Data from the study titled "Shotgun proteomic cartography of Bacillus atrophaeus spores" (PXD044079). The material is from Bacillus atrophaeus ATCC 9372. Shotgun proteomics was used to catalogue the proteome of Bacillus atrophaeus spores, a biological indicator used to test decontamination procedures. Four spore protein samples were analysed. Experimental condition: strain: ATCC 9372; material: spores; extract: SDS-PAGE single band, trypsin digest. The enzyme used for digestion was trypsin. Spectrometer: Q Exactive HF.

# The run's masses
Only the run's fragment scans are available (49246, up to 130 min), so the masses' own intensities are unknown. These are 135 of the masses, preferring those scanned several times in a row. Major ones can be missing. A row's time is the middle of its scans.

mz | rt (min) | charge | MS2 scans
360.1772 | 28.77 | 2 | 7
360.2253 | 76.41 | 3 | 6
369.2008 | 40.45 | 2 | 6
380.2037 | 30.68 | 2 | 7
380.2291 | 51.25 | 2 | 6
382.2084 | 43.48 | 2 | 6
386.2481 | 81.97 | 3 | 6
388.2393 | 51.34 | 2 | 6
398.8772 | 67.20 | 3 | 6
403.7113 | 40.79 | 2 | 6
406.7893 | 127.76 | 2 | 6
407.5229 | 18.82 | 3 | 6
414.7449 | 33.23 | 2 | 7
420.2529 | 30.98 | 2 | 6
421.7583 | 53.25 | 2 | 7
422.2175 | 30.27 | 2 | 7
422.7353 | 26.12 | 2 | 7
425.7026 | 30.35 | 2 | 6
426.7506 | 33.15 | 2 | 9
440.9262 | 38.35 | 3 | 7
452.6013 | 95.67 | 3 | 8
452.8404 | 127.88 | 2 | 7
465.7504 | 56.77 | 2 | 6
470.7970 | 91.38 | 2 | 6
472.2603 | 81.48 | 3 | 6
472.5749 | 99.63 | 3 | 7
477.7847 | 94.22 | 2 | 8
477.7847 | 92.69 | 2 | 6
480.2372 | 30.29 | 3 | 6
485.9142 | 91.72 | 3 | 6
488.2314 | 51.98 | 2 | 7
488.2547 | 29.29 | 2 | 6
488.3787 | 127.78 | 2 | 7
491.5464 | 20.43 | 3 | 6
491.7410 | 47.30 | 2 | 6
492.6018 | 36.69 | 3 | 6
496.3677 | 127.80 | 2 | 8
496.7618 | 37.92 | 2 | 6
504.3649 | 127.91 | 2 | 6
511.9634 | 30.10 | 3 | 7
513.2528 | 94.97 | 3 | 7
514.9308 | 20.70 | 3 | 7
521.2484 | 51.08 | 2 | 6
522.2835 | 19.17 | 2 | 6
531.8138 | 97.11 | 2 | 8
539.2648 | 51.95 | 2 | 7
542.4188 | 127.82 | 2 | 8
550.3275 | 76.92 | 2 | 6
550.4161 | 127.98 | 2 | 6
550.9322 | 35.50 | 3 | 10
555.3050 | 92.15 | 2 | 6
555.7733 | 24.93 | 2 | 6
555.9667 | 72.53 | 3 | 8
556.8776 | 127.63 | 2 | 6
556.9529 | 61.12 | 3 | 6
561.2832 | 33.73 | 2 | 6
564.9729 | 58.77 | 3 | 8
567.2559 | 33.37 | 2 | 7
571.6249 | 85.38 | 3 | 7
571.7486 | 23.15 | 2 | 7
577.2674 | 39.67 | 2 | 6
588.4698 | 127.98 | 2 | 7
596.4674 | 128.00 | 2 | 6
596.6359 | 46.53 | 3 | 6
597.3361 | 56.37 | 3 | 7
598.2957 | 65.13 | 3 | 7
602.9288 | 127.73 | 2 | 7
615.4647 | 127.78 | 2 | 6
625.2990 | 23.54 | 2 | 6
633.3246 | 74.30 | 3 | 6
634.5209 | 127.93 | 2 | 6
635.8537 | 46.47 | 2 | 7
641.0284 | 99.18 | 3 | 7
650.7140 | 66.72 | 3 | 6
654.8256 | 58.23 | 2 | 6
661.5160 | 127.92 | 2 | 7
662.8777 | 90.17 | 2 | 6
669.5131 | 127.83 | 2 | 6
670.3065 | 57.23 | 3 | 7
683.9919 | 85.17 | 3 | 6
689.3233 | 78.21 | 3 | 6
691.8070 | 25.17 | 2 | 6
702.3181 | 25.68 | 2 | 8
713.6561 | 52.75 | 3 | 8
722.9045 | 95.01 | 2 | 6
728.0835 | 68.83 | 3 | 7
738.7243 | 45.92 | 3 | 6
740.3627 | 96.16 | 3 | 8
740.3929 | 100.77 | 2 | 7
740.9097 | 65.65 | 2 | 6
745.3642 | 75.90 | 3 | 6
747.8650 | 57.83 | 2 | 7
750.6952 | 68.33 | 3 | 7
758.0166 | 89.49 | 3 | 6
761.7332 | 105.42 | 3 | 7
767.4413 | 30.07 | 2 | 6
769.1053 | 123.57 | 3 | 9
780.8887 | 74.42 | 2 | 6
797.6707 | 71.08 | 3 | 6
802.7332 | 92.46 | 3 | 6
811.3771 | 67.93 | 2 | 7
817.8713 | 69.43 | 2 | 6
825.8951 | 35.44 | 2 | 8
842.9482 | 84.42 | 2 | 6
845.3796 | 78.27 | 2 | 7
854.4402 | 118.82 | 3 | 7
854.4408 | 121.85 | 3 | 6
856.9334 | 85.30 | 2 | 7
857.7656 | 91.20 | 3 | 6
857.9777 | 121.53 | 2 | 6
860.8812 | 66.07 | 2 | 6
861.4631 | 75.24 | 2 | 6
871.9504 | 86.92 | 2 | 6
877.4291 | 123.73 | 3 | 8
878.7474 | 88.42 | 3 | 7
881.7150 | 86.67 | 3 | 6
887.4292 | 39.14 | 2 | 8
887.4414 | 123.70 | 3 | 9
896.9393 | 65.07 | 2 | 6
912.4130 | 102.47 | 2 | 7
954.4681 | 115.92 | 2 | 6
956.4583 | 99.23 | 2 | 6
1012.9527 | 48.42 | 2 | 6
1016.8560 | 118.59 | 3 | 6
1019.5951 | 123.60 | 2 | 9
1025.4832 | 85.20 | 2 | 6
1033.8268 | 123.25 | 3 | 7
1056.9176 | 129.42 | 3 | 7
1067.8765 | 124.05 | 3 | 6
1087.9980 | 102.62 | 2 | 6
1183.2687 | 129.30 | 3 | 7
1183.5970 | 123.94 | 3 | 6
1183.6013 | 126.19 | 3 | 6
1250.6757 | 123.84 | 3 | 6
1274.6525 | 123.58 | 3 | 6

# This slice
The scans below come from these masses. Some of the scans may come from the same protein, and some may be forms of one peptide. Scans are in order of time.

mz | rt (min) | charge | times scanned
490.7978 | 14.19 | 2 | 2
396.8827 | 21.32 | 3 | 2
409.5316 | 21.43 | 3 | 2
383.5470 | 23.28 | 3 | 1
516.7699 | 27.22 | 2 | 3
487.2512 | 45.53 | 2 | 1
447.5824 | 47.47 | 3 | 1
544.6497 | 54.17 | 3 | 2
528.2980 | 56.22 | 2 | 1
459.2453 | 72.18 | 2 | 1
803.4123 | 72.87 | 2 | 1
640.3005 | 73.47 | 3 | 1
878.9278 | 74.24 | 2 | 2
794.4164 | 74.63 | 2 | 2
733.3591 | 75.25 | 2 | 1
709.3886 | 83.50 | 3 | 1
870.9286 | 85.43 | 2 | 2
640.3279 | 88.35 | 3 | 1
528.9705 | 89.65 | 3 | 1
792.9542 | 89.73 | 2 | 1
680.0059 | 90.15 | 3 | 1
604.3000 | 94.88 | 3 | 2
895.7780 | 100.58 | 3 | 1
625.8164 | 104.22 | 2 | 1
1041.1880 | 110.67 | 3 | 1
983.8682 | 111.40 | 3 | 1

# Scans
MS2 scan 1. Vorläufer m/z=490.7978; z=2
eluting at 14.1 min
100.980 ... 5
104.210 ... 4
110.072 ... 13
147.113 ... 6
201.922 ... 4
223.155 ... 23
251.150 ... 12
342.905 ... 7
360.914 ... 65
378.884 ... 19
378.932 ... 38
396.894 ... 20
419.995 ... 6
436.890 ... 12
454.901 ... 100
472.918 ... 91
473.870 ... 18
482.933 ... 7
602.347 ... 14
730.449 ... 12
Top hit: HIKPGISTK (prob. 90%)
From: Methionine aminopeptidase (map, A0ABM5M3L0)
Identified fragments:
m/z 110.072: imm H
m/z 147.113: y1
m/z 223.155: a2
m/z 251.150: b2
m/z 602.347: y6
m/z 730.449: y7

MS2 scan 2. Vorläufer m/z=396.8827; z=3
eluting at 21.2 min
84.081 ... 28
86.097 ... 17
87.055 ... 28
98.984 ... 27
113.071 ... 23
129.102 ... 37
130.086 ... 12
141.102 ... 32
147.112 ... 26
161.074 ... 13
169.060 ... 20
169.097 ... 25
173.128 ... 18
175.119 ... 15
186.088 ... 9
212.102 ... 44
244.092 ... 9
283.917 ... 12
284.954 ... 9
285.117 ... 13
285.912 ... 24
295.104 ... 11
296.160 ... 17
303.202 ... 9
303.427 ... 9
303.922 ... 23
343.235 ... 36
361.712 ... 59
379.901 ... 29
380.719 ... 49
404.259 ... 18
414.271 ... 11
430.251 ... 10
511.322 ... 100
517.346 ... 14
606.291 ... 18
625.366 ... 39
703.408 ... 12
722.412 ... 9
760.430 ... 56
Top hit: ANGSVGGEITKR (prob. 99%)
From: Small acid-soluble spore protein (Alpha-type SASP) (BATR1942_12520, A0ABM5M0D1)
Identified fragments:
m/z 84.081: imm K-NH3
m/z 86.097: imm L/I
m/z 87.055: imm N
m/z 169.060: b2-NH3
m/z 175.119: y1
m/z 186.088: b2
m/z 244.092: internal GGE
m/z 343.235: internal ITK
m/z 380.719: y7(2+)
m/z 404.259: y3
m/z 430.251: y8(2+)
m/z 517.346: y4
m/z 703.408: y6
m/z 760.430: y7

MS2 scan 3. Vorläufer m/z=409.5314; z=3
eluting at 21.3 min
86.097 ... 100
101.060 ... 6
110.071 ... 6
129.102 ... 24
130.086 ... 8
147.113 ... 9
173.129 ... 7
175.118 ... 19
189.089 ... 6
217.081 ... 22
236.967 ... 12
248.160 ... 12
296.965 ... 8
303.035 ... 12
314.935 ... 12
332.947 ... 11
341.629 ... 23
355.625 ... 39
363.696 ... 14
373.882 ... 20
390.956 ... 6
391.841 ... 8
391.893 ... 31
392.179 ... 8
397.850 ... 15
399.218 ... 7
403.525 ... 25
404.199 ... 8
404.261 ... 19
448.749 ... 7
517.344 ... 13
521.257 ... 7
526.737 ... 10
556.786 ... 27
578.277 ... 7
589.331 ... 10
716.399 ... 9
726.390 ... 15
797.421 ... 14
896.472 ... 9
Top hit: ANGSVGGEITKR plus a calcium ion in place of two protons (+37.947 Da), site not determined (prob. 40%)
From: Small acid-soluble spore protein (Alpha-type SASP) (BATR1942_12520, A0ABM5M0D1), if the peptide is right
Identified fragments:
m/z 86.097: imm L/I
m/z 175.118: y1
m/z 403.525: p-H2O(3+)
m/z 404.261: y3
m/z 517.344: y4
m/z 521.257: y10(2+)
m/z 526.737: b11(2+)
m/z 578.277: y11(2+)

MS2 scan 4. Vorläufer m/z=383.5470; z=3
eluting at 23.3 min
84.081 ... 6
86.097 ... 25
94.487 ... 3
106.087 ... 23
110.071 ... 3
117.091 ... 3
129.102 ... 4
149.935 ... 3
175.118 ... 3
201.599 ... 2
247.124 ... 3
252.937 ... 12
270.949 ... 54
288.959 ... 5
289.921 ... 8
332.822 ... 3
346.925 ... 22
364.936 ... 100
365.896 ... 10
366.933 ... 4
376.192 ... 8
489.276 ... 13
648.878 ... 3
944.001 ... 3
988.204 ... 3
Top hit: TKDTTIINSR (prob. 90%)
From: Glutathione hydrolase proenzyme (BATR1942_07295, A0ABM5LWZ3)
Identified fragments:
m/z 84.081: imm K-NH3
m/z 86.097: imm L/I
m/z 175.118: y1
m/z 376.192: y3
m/z 489.276: y4

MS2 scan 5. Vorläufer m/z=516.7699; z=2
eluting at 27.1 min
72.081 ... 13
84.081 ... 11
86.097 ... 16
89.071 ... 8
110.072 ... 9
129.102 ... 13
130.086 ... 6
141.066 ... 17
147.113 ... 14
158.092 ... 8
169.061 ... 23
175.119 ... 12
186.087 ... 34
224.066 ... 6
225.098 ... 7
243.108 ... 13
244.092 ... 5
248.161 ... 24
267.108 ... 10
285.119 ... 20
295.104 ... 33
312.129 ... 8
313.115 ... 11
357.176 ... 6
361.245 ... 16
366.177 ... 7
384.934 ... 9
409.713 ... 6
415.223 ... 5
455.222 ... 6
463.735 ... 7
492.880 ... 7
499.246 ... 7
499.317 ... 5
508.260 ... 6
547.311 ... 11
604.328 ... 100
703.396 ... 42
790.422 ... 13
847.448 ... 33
Against scan 2, this peptide measures about 156.10 Da lighter. Recurring here: scan 2's b2. Shifted by that mass: scan 2's y3 to 248.161 (y2 here), y4 to 361.245 (y3 here), y6 to 547.311 (y5 here), y7 to 604.328 (y6 here).
Top hit: ANGSVGGEITK (prob. 99%)
From: Small acid-soluble spore protein (Alpha-type SASP) (BATR1942_12520, A0ABM5M0D1)
Identified fragments:
m/z 72.081: imm V
m/z 84.081: imm K-NH3
m/z 86.097: imm L/I
m/z 129.102: y1-H2O
m/z 130.086: y1-NH3
m/z 147.113: y1
m/z 158.092: a2
m/z 169.061: b2-NH3
m/z 186.087: b2
m/z 225.098: b3-H2O
m/z 243.108: b3
m/z 244.092: internal GGE
m/z 248.161: y2
m/z 312.129: b4-H2O
m/z 313.115: b4-NH3
m/z 357.176: internal GGEI
m/z 361.245: y3
m/z 415.223: y9-H2O(2+)
m/z 508.260: p-NH3(2+)
m/z 547.311: y5
m/z 604.328: y6
m/z 703.396: y7
m/z 790.422: y8
m/z 847.448: y9

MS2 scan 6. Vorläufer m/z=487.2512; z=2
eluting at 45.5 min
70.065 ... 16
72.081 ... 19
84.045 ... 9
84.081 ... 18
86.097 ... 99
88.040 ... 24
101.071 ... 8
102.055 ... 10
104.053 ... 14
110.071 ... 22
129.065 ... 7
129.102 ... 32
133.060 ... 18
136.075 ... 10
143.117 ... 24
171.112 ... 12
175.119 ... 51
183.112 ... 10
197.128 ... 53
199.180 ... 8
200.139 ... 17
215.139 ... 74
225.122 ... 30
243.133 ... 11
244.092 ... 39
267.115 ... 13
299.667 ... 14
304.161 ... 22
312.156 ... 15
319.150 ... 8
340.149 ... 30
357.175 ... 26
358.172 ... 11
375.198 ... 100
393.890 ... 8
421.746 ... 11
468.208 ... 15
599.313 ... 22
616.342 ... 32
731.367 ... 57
Top hit: ELDQIAER (prob. 99%)
From: Methionine aminopeptidase (map, A0ABM5M3L0)
Identified fragments:
m/z 84.045: imm E-H2O
m/z 86.097: imm L/I
m/z 88.040: imm D
m/z 101.071: imm Q
m/z 102.055: a1
m/z 175.119: y1
m/z 215.139: a2
m/z 225.122: b2-H2O
m/z 243.133: b2
m/z 244.092: internal DQ
m/z 299.667: y5-H2O(2+)
m/z 304.161: y2
m/z 340.149: b3-H2O
m/z 357.175: internal LDQ
m/z 358.172: y3-NH3
m/z 375.198: y3
m/z 468.208: b4-H2O
m/z 616.342: y5
m/z 731.367: y6

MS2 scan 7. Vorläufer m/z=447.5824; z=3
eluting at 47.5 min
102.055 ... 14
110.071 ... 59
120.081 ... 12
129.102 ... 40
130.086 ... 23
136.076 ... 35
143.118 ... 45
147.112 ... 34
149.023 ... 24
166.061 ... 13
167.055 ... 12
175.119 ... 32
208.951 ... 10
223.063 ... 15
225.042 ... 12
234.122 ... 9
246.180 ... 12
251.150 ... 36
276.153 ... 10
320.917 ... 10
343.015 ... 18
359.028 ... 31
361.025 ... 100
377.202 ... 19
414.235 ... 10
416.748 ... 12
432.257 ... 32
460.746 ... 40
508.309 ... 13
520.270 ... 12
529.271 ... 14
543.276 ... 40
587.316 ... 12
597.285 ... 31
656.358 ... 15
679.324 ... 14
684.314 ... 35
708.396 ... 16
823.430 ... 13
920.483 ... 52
Top hit: GLLHPDYIKER (prob. 99%)
From: Glutathione hydrolase proenzyme (BATR1942_07295, A0ABM5LWZ3)
Identified fragments:
m/z 102.055: imm E
m/z 110.071: imm H
m/z 136.076: imm Y
m/z 143.118: a2
m/z 175.119: y1
m/z 432.257: y3
m/z 460.746: y7(2+)
m/z 520.270: y8-H2O(2+)
m/z 529.271: y8(2+)
m/z 708.396: y5
m/z 823.430: y6
m/z 920.483: y7

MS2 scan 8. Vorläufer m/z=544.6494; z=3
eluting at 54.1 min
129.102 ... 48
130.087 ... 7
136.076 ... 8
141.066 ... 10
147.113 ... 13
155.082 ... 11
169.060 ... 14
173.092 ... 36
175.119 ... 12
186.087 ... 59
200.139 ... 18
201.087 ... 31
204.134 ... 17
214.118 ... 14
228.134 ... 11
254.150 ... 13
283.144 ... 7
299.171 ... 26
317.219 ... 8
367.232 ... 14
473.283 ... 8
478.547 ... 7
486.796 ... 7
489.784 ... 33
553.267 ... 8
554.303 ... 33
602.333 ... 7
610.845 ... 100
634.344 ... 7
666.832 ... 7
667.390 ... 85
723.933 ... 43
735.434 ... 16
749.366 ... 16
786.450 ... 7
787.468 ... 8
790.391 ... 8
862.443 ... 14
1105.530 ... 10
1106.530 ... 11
Top hit: ANLLIESRPVLHNR (prob. 99%)
From: Shikimate kinase (aroK, A0ABM5M4A4)
Identified fragments:
m/z 169.060: b2-NH3
m/z 175.119: y1
m/z 186.087: b2
m/z 200.139: internal NL-CO
m/z 228.134: internal NL
m/z 299.171: b3
m/z 489.784: y8(2+)
m/z 554.303: y9(2+)
m/z 602.333: y10-NH3(2+)
m/z 610.845: y10(2+)
m/z 667.390: y11(2+)
m/z 723.933: y12(2+)
m/z 735.434: y6

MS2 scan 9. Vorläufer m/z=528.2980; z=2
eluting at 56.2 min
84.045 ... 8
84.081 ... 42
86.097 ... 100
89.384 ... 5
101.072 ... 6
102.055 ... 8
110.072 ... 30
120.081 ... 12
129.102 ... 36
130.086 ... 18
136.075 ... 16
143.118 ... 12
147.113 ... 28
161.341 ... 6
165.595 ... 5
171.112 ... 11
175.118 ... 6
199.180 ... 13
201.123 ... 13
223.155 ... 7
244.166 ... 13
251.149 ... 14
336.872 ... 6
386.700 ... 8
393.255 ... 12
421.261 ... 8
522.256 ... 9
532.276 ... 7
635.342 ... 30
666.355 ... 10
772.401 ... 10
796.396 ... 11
Compared with scan 7, the neutral mass is about 285.14 Da lighter. Shifted by that mass, divided by the ion's charge: that scan's y3 to 147.113 (y1 here), y7 to 635.342 (y5 here), y8(2+) to 386.700 (y6(2+) here).
Top hit: GLLHPDYIK (prob. 99%)
From: Glutathione hydrolase proenzyme (BATR1942_07295, A0ABM5LWZ3)
Identified fragments:
m/z 84.081: imm K-NH3
m/z 86.097: imm L/I
m/z 110.072: imm H
m/z 129.102: y1-H2O
m/z 130.086: y1-NH3
m/z 136.075: imm Y
m/z 143.118: a2
m/z 147.113: y1
m/z 171.112: b2
m/z 223.155: internal LH-CO
m/z 251.149: internal LH
m/z 386.700: y6(2+)
m/z 421.261: b4
m/z 635.342: y5
m/z 772.401: y6
m/z 796.396: b7

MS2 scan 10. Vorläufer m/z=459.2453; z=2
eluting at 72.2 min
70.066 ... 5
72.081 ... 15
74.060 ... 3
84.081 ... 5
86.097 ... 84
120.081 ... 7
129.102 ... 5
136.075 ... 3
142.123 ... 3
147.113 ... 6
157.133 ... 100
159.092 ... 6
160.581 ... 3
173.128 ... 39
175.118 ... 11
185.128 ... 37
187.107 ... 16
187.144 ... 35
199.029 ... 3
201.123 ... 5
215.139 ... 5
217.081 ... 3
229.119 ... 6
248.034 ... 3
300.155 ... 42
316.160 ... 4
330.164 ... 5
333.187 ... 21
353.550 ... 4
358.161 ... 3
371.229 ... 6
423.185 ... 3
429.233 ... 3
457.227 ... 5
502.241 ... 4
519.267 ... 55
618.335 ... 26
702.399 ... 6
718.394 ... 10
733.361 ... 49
Top hit: ALDVWGTR (prob. 99%)
From: Glutathione hydrolase proenzyme (BATR1942_07295, A0ABM5LWZ3)
Identified fragments:
m/z 72.081: imm V
m/z 74.060: imm T
m/z 86.097: imm L/I
m/z 157.133: a2
m/z 159.092: imm W
m/z 175.118: y1
m/z 185.128: b2
m/z 201.123: internal LD-CO
m/z 229.119: internal LD
m/z 300.155: b3
m/z 316.160: y3-NH3
m/z 333.187: y3
m/z 502.241: y4-NH3
m/z 519.267: y4
m/z 618.335: y5
m/z 733.361: y6

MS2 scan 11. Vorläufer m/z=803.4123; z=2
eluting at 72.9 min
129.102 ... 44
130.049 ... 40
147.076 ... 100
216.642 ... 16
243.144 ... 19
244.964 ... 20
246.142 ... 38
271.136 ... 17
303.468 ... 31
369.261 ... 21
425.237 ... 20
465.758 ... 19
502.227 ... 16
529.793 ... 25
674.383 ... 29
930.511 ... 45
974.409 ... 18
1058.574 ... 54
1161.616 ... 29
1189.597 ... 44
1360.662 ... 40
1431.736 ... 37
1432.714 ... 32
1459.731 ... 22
Top hit: RLVSFAQQQMGGGVQ (prob. 90%)
From: a variant or close relative of Small acid-soluble spore protein (Alpha-type SASP) (BATR1942_12520, A0ABM5M0D1)
Identified fragments:
m/z 130.049: y1-NH3
m/z 147.076: y1
m/z 246.142: y2
m/z 271.136: internal GGGV
m/z 369.261: b3
m/z 465.758: b8(2+)
m/z 529.793: b9(2+)
m/z 674.383: b6
m/z 930.511: b8
m/z 1058.574: b9
m/z 1161.616: a10
m/z 1189.597: b10
m/z 1360.662: b13
m/z 1431.736: a14
m/z 1432.714: y14-NH3
m/z 1459.731: b14

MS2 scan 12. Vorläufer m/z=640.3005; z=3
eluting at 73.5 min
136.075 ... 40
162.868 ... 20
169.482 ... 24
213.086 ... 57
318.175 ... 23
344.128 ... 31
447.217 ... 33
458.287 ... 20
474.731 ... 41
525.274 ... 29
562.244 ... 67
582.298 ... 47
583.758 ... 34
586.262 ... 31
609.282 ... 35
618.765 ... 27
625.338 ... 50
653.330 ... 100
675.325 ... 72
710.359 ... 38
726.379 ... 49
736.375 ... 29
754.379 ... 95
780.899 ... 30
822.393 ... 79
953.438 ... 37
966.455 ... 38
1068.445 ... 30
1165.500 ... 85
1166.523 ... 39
Top hit: ERAPAGATPDMFLDENGK (prob. 90%)
From: Glutathione hydrolase proenzyme (BATR1942_07295, A0ABM5LWZ3)
Identified fragments:
m/z 213.086: internal PD
m/z 318.175: y3
m/z 447.217: y4
m/z 474.731: b10-H2O(2+)
m/z 525.274: b5
m/z 562.244: y5
m/z 582.298: b6
m/z 625.338: a7
m/z 653.330: b7
m/z 675.325: y6
m/z 726.379: a8
m/z 736.375: b8-H2O
m/z 754.379: b8
m/z 822.393: y7
m/z 953.438: y8
m/z 966.455: b10
m/z 1165.500: y10

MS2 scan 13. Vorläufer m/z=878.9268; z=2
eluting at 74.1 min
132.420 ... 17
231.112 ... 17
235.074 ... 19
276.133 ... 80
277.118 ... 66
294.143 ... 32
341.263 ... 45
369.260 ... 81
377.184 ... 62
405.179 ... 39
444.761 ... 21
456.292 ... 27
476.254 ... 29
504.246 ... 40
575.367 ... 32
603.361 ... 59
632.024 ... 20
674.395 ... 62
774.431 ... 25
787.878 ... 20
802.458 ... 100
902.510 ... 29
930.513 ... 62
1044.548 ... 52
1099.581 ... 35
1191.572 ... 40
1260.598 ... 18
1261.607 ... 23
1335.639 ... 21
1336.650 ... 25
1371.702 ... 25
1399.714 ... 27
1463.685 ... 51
Top hit: RLVSFAQQNM(ox)SGQQF (prob. 99%)
From: Small acid-soluble spore protein (Alpha-type SASP) (BATR1942_12520, A0ABM5M0D1)
Identified fragments:
m/z 235.074: internal M(ox)S
m/z 276.133: y2-H2O
m/z 277.118: y2-NH3
m/z 294.143: y2
m/z 341.263: a3
m/z 369.260: b3
m/z 405.179: y3-NH3
m/z 456.292: b4
m/z 575.367: a5
m/z 603.361: b5
m/z 674.395: b6
m/z 787.878: b14-NH3(2+)
m/z 802.458: b7
m/z 902.510: a8
m/z 930.513: b8
m/z 1044.548: b9
m/z 1191.572: b10
m/z 1260.598: b11-H2O
m/z 1261.607: b11-NH3
m/z 1335.639: b12
m/z 1336.650: b12 iso1
m/z 1463.685: b13

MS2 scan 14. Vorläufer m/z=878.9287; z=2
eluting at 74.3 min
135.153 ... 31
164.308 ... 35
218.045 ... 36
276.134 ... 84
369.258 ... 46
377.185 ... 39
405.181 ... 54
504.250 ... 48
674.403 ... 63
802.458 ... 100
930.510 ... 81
Same precursor as scan 13 and at about the same time. The peaks in common include scan 13's b3, b6, b7 and b8.
Top hit: RLVSFAQQNM(ox)SGQQF (prob. 90%)
From: Small acid-soluble spore protein (Alpha-type SASP) (BATR1942_12520, A0ABM5M0D1)
Identified fragments:
m/z 276.134: y2-H2O
m/z 369.258: b3
m/z 405.181: y3-NH3
m/z 674.403: b6
m/z 802.458: b7
m/z 930.510: b8

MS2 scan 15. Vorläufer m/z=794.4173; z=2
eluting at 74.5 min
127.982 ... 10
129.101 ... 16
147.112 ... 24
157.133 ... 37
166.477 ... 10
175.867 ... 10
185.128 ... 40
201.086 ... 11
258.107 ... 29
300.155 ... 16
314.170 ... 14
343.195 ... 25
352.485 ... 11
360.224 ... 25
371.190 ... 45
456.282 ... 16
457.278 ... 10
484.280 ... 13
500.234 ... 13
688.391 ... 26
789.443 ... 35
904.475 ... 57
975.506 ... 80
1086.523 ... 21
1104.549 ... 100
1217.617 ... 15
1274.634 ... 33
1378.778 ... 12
Top hit: IAEGLEADTSQINVK (prob. 99%)
From: 2-C-methyl-D-erythritol 2,4-cyclodiphosphate synthase (ispF, A0ABM5M3I9)
Identified fragments:
m/z 129.101: y1-H2O
m/z 147.112: y1
m/z 157.133: a2
m/z 185.128: b2
m/z 201.086: internal AE
m/z 258.107: internal AEG
m/z 300.155: internal EGL
m/z 314.170: b3
m/z 343.195: y3-NH3
m/z 360.224: y3
m/z 371.190: b4
m/z 456.282: y4-NH3
m/z 484.280: b5
m/z 688.391: y6
m/z 789.443: y7
m/z 904.475: y8
m/z 975.506: y9
m/z 1086.523: y10-H2O
m/z 1104.549: y10
m/z 1217.617: y11
m/z 1274.634: y12

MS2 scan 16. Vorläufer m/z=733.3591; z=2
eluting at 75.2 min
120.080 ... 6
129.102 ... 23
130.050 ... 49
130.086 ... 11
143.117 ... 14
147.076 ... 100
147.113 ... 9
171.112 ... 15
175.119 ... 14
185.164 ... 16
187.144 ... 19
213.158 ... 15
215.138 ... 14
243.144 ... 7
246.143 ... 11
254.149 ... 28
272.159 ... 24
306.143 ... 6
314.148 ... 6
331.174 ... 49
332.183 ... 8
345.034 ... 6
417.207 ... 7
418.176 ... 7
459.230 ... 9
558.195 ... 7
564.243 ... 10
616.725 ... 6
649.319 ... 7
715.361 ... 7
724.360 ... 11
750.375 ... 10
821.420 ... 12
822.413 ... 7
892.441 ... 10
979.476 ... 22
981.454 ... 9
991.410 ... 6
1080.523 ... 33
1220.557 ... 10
Against scan 11, this peptide measures about 140.11 Da lighter. The peaks in common include scan 11's y1 and y2. Shifted by that mass: scan 11's b13 to 1220.557 (b12 here).
Top hit: LVSFAQQQM(ox)GGGVQ (prob. 90%)
From: a variant or close relative of Small acid-soluble spore protein (Alpha-type SASP) (BATR1942_12520, A0ABM5M0D1)
Identified fragments:
m/z 120.080: imm F
m/z 130.050: y1-NH3
m/z 147.076: y1
m/z 185.164: a2
m/z 213.158: b2
m/z 246.143: y2
m/z 306.143: internal SFA
m/z 417.207: y5
m/z 564.243: y6
m/z 724.360: p-H2O(2+)
m/z 1220.557: b12

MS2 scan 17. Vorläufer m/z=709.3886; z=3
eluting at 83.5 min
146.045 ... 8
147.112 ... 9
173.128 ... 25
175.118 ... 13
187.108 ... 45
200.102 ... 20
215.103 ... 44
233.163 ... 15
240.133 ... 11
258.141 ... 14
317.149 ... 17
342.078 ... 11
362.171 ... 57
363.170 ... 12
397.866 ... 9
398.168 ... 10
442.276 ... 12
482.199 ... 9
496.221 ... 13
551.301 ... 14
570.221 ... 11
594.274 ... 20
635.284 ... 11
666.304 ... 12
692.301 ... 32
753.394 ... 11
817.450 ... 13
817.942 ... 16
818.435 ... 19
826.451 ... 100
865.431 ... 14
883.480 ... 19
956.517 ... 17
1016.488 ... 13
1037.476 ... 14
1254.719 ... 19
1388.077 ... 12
Top hit: DVFLPNGEPLKEGDKLVQK (prob. 90%)
From: Glutathione hydrolase proenzyme (BATR1942_07295, A0ABM5LWZ3)
Identified fragments:
m/z 147.112: y1
m/z 187.108: a2
m/z 215.103: b2
m/z 258.141: y2-NH3
m/z 362.171: b3
m/z 398.168: internal PNGE
m/z 817.450: y15-H2O(2+)
m/z 817.942: y15-NH3(2+)
m/z 826.451: y15(2+)
m/z 956.517: y17(2+)
m/z 1254.719: y11

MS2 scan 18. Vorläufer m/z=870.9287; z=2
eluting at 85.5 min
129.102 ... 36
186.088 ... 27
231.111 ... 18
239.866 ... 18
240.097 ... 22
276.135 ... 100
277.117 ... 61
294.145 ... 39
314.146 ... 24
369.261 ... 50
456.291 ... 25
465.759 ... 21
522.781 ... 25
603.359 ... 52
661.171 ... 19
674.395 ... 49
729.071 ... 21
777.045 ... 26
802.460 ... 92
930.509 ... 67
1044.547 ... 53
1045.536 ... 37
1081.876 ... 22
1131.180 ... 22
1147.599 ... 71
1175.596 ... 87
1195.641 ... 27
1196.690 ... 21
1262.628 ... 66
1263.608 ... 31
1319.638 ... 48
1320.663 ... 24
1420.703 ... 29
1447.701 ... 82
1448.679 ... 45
Relative to scan 13, the neutral mass is about 16.00 Da lighter. Shared peaks include scan 13's b3, b4, b5, b6, b7, b8, b9 and y2. Shifted by that mass: scan 13's b10 to 1175.596, b12 to 1319.638, b13 to 1447.701.
Top hit: RLVSFAQQNMSGQQF (prob. 99%)
From: Small acid-soluble spore protein (Alpha-type SASP) (BATR1942_12520, A0ABM5M0D1)
Identified fragments:
m/z 186.088: internal GQ
m/z 276.135: y2-H2O
m/z 277.117: y2-NH3
m/z 294.145: y2
m/z 314.146: internal GQQ
m/z 369.261: b3
m/z 456.291: b4
m/z 465.759: b8(2+)
m/z 522.781: b9(2+)
m/z 603.359: b5
m/z 674.395: b6
m/z 802.460: b7
m/z 930.509: b8
m/z 1044.547: b9
m/z 1147.599: a10
m/z 1175.596: b10
m/z 1262.628: b11
m/z 1319.638: b12
m/z 1447.701: b13

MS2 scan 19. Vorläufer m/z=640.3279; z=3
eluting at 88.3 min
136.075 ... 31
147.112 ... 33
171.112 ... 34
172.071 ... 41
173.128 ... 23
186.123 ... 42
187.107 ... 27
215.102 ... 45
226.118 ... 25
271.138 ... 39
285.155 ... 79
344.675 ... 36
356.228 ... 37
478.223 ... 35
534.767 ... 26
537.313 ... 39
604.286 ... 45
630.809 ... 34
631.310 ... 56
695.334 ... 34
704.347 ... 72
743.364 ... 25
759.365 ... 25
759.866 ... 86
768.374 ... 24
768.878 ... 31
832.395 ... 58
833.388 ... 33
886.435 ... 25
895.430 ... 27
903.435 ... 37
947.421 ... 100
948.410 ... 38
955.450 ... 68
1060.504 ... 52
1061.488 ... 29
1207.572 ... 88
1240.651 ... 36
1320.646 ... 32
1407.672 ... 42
Top hit: IGNVQSIFIDHENGTFK (prob. 99%)
From: Glutathione hydrolase proenzyme (BATR1942_07295, A0ABM5LWZ3)
Identified fragments:
m/z 147.112: y1
m/z 171.112: b2
m/z 172.071: internal GN
m/z 271.138: internal GNV
m/z 285.155: b3
m/z 604.286: y10(2+)
m/z 695.334: y6
m/z 704.347: y12(2+)
m/z 759.365: y13-H2O(2+)
m/z 759.866: y13-NH3(2+)
m/z 768.374: y13(2+)
m/z 768.878: y13(2+) iso1
m/z 832.395: y7
m/z 903.435: y16(2+)
m/z 947.421: y8
m/z 1060.504: y9
m/z 1207.572: y10
m/z 1320.646: y11
m/z 1407.672: y12

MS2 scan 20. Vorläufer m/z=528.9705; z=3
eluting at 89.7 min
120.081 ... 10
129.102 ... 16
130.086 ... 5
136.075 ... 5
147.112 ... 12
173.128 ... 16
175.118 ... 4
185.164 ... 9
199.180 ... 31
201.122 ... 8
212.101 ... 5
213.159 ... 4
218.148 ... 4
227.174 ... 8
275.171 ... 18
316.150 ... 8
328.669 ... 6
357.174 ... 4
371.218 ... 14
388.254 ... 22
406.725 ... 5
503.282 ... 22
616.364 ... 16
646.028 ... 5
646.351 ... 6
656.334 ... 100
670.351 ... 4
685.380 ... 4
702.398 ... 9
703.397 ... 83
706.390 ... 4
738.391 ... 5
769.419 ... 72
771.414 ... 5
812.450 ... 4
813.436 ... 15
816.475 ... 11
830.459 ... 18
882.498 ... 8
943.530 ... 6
Top hit: VLRDGDIISIDIGAK (prob. 99%)
From: Methionine aminopeptidase (map, A0ABM5M3L0)
Identified fragments:
m/z 129.102: y1-H2O
m/z 130.086: y1-NH3
m/z 147.112: y1
m/z 185.164: a2
m/z 199.180: internal II-CO
m/z 201.122: y2-NH3
m/z 213.159: b2
m/z 218.148: y2
m/z 227.174: internal II
m/z 275.171: y3
m/z 316.150: internal SID
m/z 328.669: b6(2+)
m/z 357.174: internal DIGA
m/z 388.254: y4
m/z 503.282: y5
m/z 616.364: y6
m/z 656.334: b6
m/z 685.380: y7-H2O
m/z 703.397: y7
m/z 769.419: b7
m/z 816.475: y8
m/z 882.498: b8

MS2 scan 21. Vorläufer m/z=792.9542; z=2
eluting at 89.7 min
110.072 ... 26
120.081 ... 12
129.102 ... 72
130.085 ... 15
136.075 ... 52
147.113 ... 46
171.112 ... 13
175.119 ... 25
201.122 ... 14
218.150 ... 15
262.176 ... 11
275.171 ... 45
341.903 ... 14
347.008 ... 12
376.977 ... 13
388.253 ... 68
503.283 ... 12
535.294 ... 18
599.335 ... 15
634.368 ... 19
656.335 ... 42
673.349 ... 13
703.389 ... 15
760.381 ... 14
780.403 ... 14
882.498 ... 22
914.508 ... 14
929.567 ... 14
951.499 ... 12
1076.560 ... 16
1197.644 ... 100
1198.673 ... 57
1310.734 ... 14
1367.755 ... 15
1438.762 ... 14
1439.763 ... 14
Same neutral mass as scan 20, at another charge and at about the same time. Shared peaks include scan 20's b6, b8, y1, y2, y3, y4, y5 and y7.
Top hit: VLRDGDIISIDIGAK (prob. 99%)
From: Methionine aminopeptidase (map, A0ABM5M3L0)
Identified fragments:
m/z 129.102: y1-H2O
m/z 130.085: y1-NH3
m/z 147.113: y1
m/z 171.112: internal IG
m/z 201.122: y2-NH3
m/z 218.150: y2
m/z 275.171: y3
m/z 388.253: y4
m/z 503.283: y5
m/z 599.335: b11(2+)
m/z 656.335: b6
m/z 703.389: y7
m/z 882.498: b8
m/z 929.567: y9
m/z 1197.644: b11
m/z 1310.734: b12
m/z 1367.755: b13

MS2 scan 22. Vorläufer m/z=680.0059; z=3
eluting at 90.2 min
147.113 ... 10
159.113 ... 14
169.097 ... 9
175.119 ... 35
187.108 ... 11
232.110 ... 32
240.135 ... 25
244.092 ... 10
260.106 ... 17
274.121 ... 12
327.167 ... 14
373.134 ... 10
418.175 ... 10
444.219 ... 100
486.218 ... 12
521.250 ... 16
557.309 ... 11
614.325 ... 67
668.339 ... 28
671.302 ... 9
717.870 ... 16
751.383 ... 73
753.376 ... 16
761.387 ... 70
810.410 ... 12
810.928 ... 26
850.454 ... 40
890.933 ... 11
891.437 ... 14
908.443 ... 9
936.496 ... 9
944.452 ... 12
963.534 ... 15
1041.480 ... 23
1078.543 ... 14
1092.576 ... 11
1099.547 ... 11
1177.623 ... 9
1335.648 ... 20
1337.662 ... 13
Top hit: GSIC(cam)VSVNEELVHGIPGDR (prob. 99%)
From: Methionine aminopeptidase (map, A0ABM5M3L0)
Identified fragments:
m/z 159.113: internal VS-CO
m/z 169.097: internal VS-H2O
m/z 175.119: y1
m/z 187.108: internal VS
m/z 232.110: internal C(cam)V-CO
m/z 240.135: b3-H2O
m/z 244.092: internal NE
m/z 260.106: internal C(cam)V
m/z 274.121: internal IC(cam)
m/z 373.134: internal NEE
m/z 418.175: b4
m/z 444.219: y4
m/z 486.218: internal NEEL
m/z 557.309: y5
m/z 614.325: y6
m/z 668.339: y12(2+)
m/z 717.870: y13(2+)
m/z 751.383: y7
m/z 761.387: y14(2+)
m/z 810.928: y15(2+)
m/z 850.454: y8
m/z 890.933: y16(2+)
m/z 891.437: y16(2+) iso1
m/z 963.534: y9
m/z 1092.576: y10
m/z 1335.648: y12

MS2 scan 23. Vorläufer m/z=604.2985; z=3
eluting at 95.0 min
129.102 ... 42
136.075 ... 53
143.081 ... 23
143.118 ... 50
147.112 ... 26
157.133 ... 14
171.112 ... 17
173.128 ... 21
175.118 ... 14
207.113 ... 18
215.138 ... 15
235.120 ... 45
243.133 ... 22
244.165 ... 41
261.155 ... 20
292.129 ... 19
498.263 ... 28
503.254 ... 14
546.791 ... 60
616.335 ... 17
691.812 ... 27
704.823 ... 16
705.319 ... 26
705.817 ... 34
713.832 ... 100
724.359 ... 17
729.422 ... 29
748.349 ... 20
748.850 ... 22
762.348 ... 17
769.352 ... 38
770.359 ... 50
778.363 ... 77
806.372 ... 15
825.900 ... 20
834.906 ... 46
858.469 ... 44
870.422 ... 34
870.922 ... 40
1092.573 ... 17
Top hit: YQLLAETMHLSYADR (prob. 60%)
From: Glutathione hydrolase proenzyme (BATR1942_07295, A0ABM5LWZ3), if the peptide is right
Identified fragments:
m/z 136.075: imm Y
m/z 175.118: y1
m/z 292.129: b2
m/z 724.359: y6

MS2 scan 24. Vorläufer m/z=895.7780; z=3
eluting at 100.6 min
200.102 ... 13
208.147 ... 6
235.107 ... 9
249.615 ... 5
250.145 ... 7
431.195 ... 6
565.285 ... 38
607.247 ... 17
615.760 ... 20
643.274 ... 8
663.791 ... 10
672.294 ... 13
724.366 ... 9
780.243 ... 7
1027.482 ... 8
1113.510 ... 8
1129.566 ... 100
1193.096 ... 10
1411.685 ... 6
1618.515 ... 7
Top hit: AQNSQNGNSSNQLLVPGAAQAIDQMK isolated at M+1 (prob. 60%)
From: Small acid-soluble spore protein (Alpha-type SASP) (BATR1942_12520, A0ABM5M0D1), if the peptide is right
Identified fragments:
m/z 200.102: b2
m/z 565.285: y11(2+)
m/z 643.274: b6
m/z 1129.566: y11

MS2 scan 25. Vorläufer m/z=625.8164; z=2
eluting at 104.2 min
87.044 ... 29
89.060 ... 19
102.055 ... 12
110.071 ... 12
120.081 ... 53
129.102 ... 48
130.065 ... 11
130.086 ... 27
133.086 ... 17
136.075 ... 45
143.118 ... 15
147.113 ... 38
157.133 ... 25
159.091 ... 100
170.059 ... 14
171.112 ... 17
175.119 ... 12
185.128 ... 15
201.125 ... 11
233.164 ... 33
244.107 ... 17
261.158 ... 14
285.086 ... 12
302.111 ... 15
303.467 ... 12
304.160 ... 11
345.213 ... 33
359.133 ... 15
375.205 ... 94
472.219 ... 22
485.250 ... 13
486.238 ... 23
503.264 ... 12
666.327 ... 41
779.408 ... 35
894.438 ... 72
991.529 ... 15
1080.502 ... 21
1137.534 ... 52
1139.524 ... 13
Top hit: IGWDLYQPMK (prob. 99%)
From: Shikimate kinase (aroK, A0ABM5M4A4)
Identified fragments:
m/z 129.102: y1-H2O
m/z 130.086: y1-NH3
m/z 136.075: imm Y
m/z 143.118: a2
m/z 147.113: y1
m/z 159.091: imm W
m/z 171.112: b2
m/z 244.107: internal GW
m/z 302.111: internal WD
m/z 359.133: internal GWD
m/z 375.205: y3
m/z 472.219: b4
m/z 485.250: y4-H2O
m/z 486.238: y4-NH3
m/z 503.264: y4
m/z 666.327: y5
m/z 779.408: y6
m/z 894.438: y7
m/z 1137.534: y9

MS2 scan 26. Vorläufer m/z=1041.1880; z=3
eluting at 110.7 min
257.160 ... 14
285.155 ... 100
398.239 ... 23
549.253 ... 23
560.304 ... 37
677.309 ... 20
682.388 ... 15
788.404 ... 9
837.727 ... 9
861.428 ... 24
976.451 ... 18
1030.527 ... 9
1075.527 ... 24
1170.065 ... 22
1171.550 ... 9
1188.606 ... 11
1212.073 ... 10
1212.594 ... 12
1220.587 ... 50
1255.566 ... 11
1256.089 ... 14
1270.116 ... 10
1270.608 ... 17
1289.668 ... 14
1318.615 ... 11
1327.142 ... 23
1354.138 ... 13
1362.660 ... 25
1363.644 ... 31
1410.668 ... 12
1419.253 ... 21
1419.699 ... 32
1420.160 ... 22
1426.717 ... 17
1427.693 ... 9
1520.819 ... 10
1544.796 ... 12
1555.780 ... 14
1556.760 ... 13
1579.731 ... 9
Top hit: NAVIANVTGNNQEQLEHTIVDAIQSGEEK (prob. 99%)
From: Small, acid-soluble spore protein I (sspI, A0ABM5LZJ2)
Identified fragments:
m/z 257.160: a3
m/z 285.155: b3
m/z 398.239: b4
m/z 549.253: y5
m/z 677.309: y6
m/z 682.388: b7
m/z 861.428: y8
m/z 976.451: y9
m/z 1075.527: y10
m/z 1170.065: y21(2+)
m/z 1188.606: y11
m/z 1212.073: y22-NH3(2+)
m/z 1220.587: y22(2+)
m/z 1270.116: y23(2+)
m/z 1270.608: y23(2+) iso1
m/z 1289.668: y12
m/z 1318.615: y24-NH3(2+)
m/z 1327.142: y24(2+)
m/z 1354.138: y25-NH3(2+)
m/z 1362.660: y25(2+)
m/z 1410.668: y26-NH3(2+)
m/z 1426.717: y13
m/z 1555.780: y14

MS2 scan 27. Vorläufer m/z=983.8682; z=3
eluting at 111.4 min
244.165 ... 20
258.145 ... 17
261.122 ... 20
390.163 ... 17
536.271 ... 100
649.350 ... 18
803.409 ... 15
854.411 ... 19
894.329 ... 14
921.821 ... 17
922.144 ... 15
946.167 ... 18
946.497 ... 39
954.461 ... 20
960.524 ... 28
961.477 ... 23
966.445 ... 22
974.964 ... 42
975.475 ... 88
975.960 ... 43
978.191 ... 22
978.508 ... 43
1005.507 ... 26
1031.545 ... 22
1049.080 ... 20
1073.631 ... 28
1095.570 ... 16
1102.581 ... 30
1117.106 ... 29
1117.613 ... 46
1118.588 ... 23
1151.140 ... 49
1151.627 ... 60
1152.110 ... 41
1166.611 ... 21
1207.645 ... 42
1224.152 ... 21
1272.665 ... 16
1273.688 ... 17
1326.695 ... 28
Top hit: IGQGFDVHQLAEGRPLIIGGIEIPYEK (prob. 90%)
From: 2-C-methyl-D-erythritol 2,4-cyclodiphosphate synthase (ispF, A0ABM5M3I9)
Identified fragments:
m/z 258.145: y2-H2O
m/z 390.163: internal PYE
m/z 536.271: y4
m/z 649.350: y5
m/z 803.409: b15(2+)
m/z 854.411: b8
m/z 946.167: y26(3+)
m/z 946.497: y26(3+) iso1
m/z 978.191: p-NH3(3+)
m/z 1005.507: y9
m/z 1095.570: b10
m/z 1117.106: y20(2+)
m/z 1117.613: y20(2+) iso1
m/z 1118.588: y10
m/z 1151.140: b22(2+)
m/z 1166.611: b11
m/z 1207.645: b23(2+)
m/z 1224.152: y22(2+)

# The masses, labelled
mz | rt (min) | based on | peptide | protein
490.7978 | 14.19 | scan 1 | HIKPGISTK | map
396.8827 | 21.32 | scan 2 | ANGSVGGEITKR | Small acid-soluble spore protein (Alpha-type SASP) (A0ABM5M0D1)
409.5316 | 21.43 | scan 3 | ANGSVGGEITKR with a calcium ion in place of two protons (+37.947 Da); the site is not settled (only a guess) | Small acid-soluble spore protein (Alpha-type SASP) (A0ABM5M0D1), if the peptide is right
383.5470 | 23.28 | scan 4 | TKDTTIINSR | Glutathione hydrolase proenzyme (A0ABM5LWZ3)
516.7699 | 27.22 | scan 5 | ANGSVGGEITK | Small acid-soluble spore protein (Alpha-type SASP) (A0ABM5M0D1)
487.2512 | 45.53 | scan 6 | ELDQIAER | map
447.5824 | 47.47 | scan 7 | GLLHPDYIKER | Glutathione hydrolase proenzyme (A0ABM5LWZ3)
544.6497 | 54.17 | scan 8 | ANLLIESRPVLHNR | aroK
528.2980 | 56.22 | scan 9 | GLLHPDYIK | Glutathione hydrolase proenzyme (A0ABM5LWZ3)
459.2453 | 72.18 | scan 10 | ALDVWGTR | Glutathione hydrolase proenzyme (A0ABM5LWZ3)
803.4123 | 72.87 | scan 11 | RLVSFAQQQMGGGVQ | a variant or close relative of Small acid-soluble spore protein (Alpha-type SASP) (A0ABM5M0D1)
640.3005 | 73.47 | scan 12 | ERAPAGATPDMFLDENGK | Glutathione hydrolase proenzyme (A0ABM5LWZ3)
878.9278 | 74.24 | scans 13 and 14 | RLVSFAQQNM(ox)SGQQF | Small acid-soluble spore protein (Alpha-type SASP) (A0ABM5M0D1)
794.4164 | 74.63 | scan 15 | IAEGLEADTSQINVK | ispF
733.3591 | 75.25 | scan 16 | LVSFAQQQM(ox)GGGVQ | a variant or close relative of Small acid-soluble spore protein (Alpha-type SASP) (A0ABM5M0D1)
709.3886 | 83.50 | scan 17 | DVFLPNGEPLKEGDKLVQK | Glutathione hydrolase proenzyme (A0ABM5LWZ3)
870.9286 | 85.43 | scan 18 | RLVSFAQQNMSGQQF | Small acid-soluble spore protein (Alpha-type SASP) (A0ABM5M0D1)
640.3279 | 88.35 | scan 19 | IGNVQSIFIDHENGTFK | Glutathione hydrolase proenzyme (A0ABM5LWZ3)
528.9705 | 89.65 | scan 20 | VLRDGDIISIDIGAK | map
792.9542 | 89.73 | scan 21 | VLRDGDIISIDIGAK | map
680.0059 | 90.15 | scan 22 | GSIC(cam)VSVNEELVHGIPGDR | map
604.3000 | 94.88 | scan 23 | YQLLAETMHLSYADR (uncertain) | Glutathione hydrolase proenzyme (A0ABM5LWZ3), if the peptide is right
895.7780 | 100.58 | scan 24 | AQNSQNGNSSNQLLVPGAAQAIDQMK isolated at M+1 (uncertain) | Small acid-soluble spore protein (Alpha-type SASP) (A0ABM5M0D1), if the peptide is right
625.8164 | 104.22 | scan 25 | IGWDLYQPMK | aroK
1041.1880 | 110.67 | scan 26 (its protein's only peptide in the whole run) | NAVIANVTGNNQEQLEHTIVDAIQSGEEK | sspI (rests on one peptide)
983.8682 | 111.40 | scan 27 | IGQGFDVHQLAEGRPLIIGGIEIPYEK | ispF

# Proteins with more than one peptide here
- Scans 1, 6, 20, 21 and 22: 4 peptides of Methionine aminopeptidase (map, A0ABM5M3L0). These scans cover residues 30-46 and 65-98 of its 248 residues.
- Scans 2, 5, 11, 13, 14, 16 and 18: 5 peptides of Small acid-soluble spore protein (Alpha-type SASP) (BATR1942_12520, A0ABM5M0D1) or of its close relatives. Scans 3 and 24 may belong here too.
- Scans 4, 7, 9, 10, 12, 17 and 19: 7 peptides of Glutathione hydrolase proenzyme (BATR1942_07295, A0ABM5LWZ3). These scans cover residues 104-131, 157-164, 205-223, 351-361 and 552-568 of its 588 residues. Scan 23 may belong here too.
- Scans 8 and 25: 2 peptides of Shikimate kinase (aroK, A0ABM5M4A4). These scans cover residues 122-135 and 178-187 of its 187 residues.
- Scans 15 and 27: 2 peptides of 2-C-methyl-D-erythritol 2,4-cyclodiphosphate synthase (ispF, A0ABM5M3I9). These scans cover residues 4-30 and 117-131 of its 158 residues.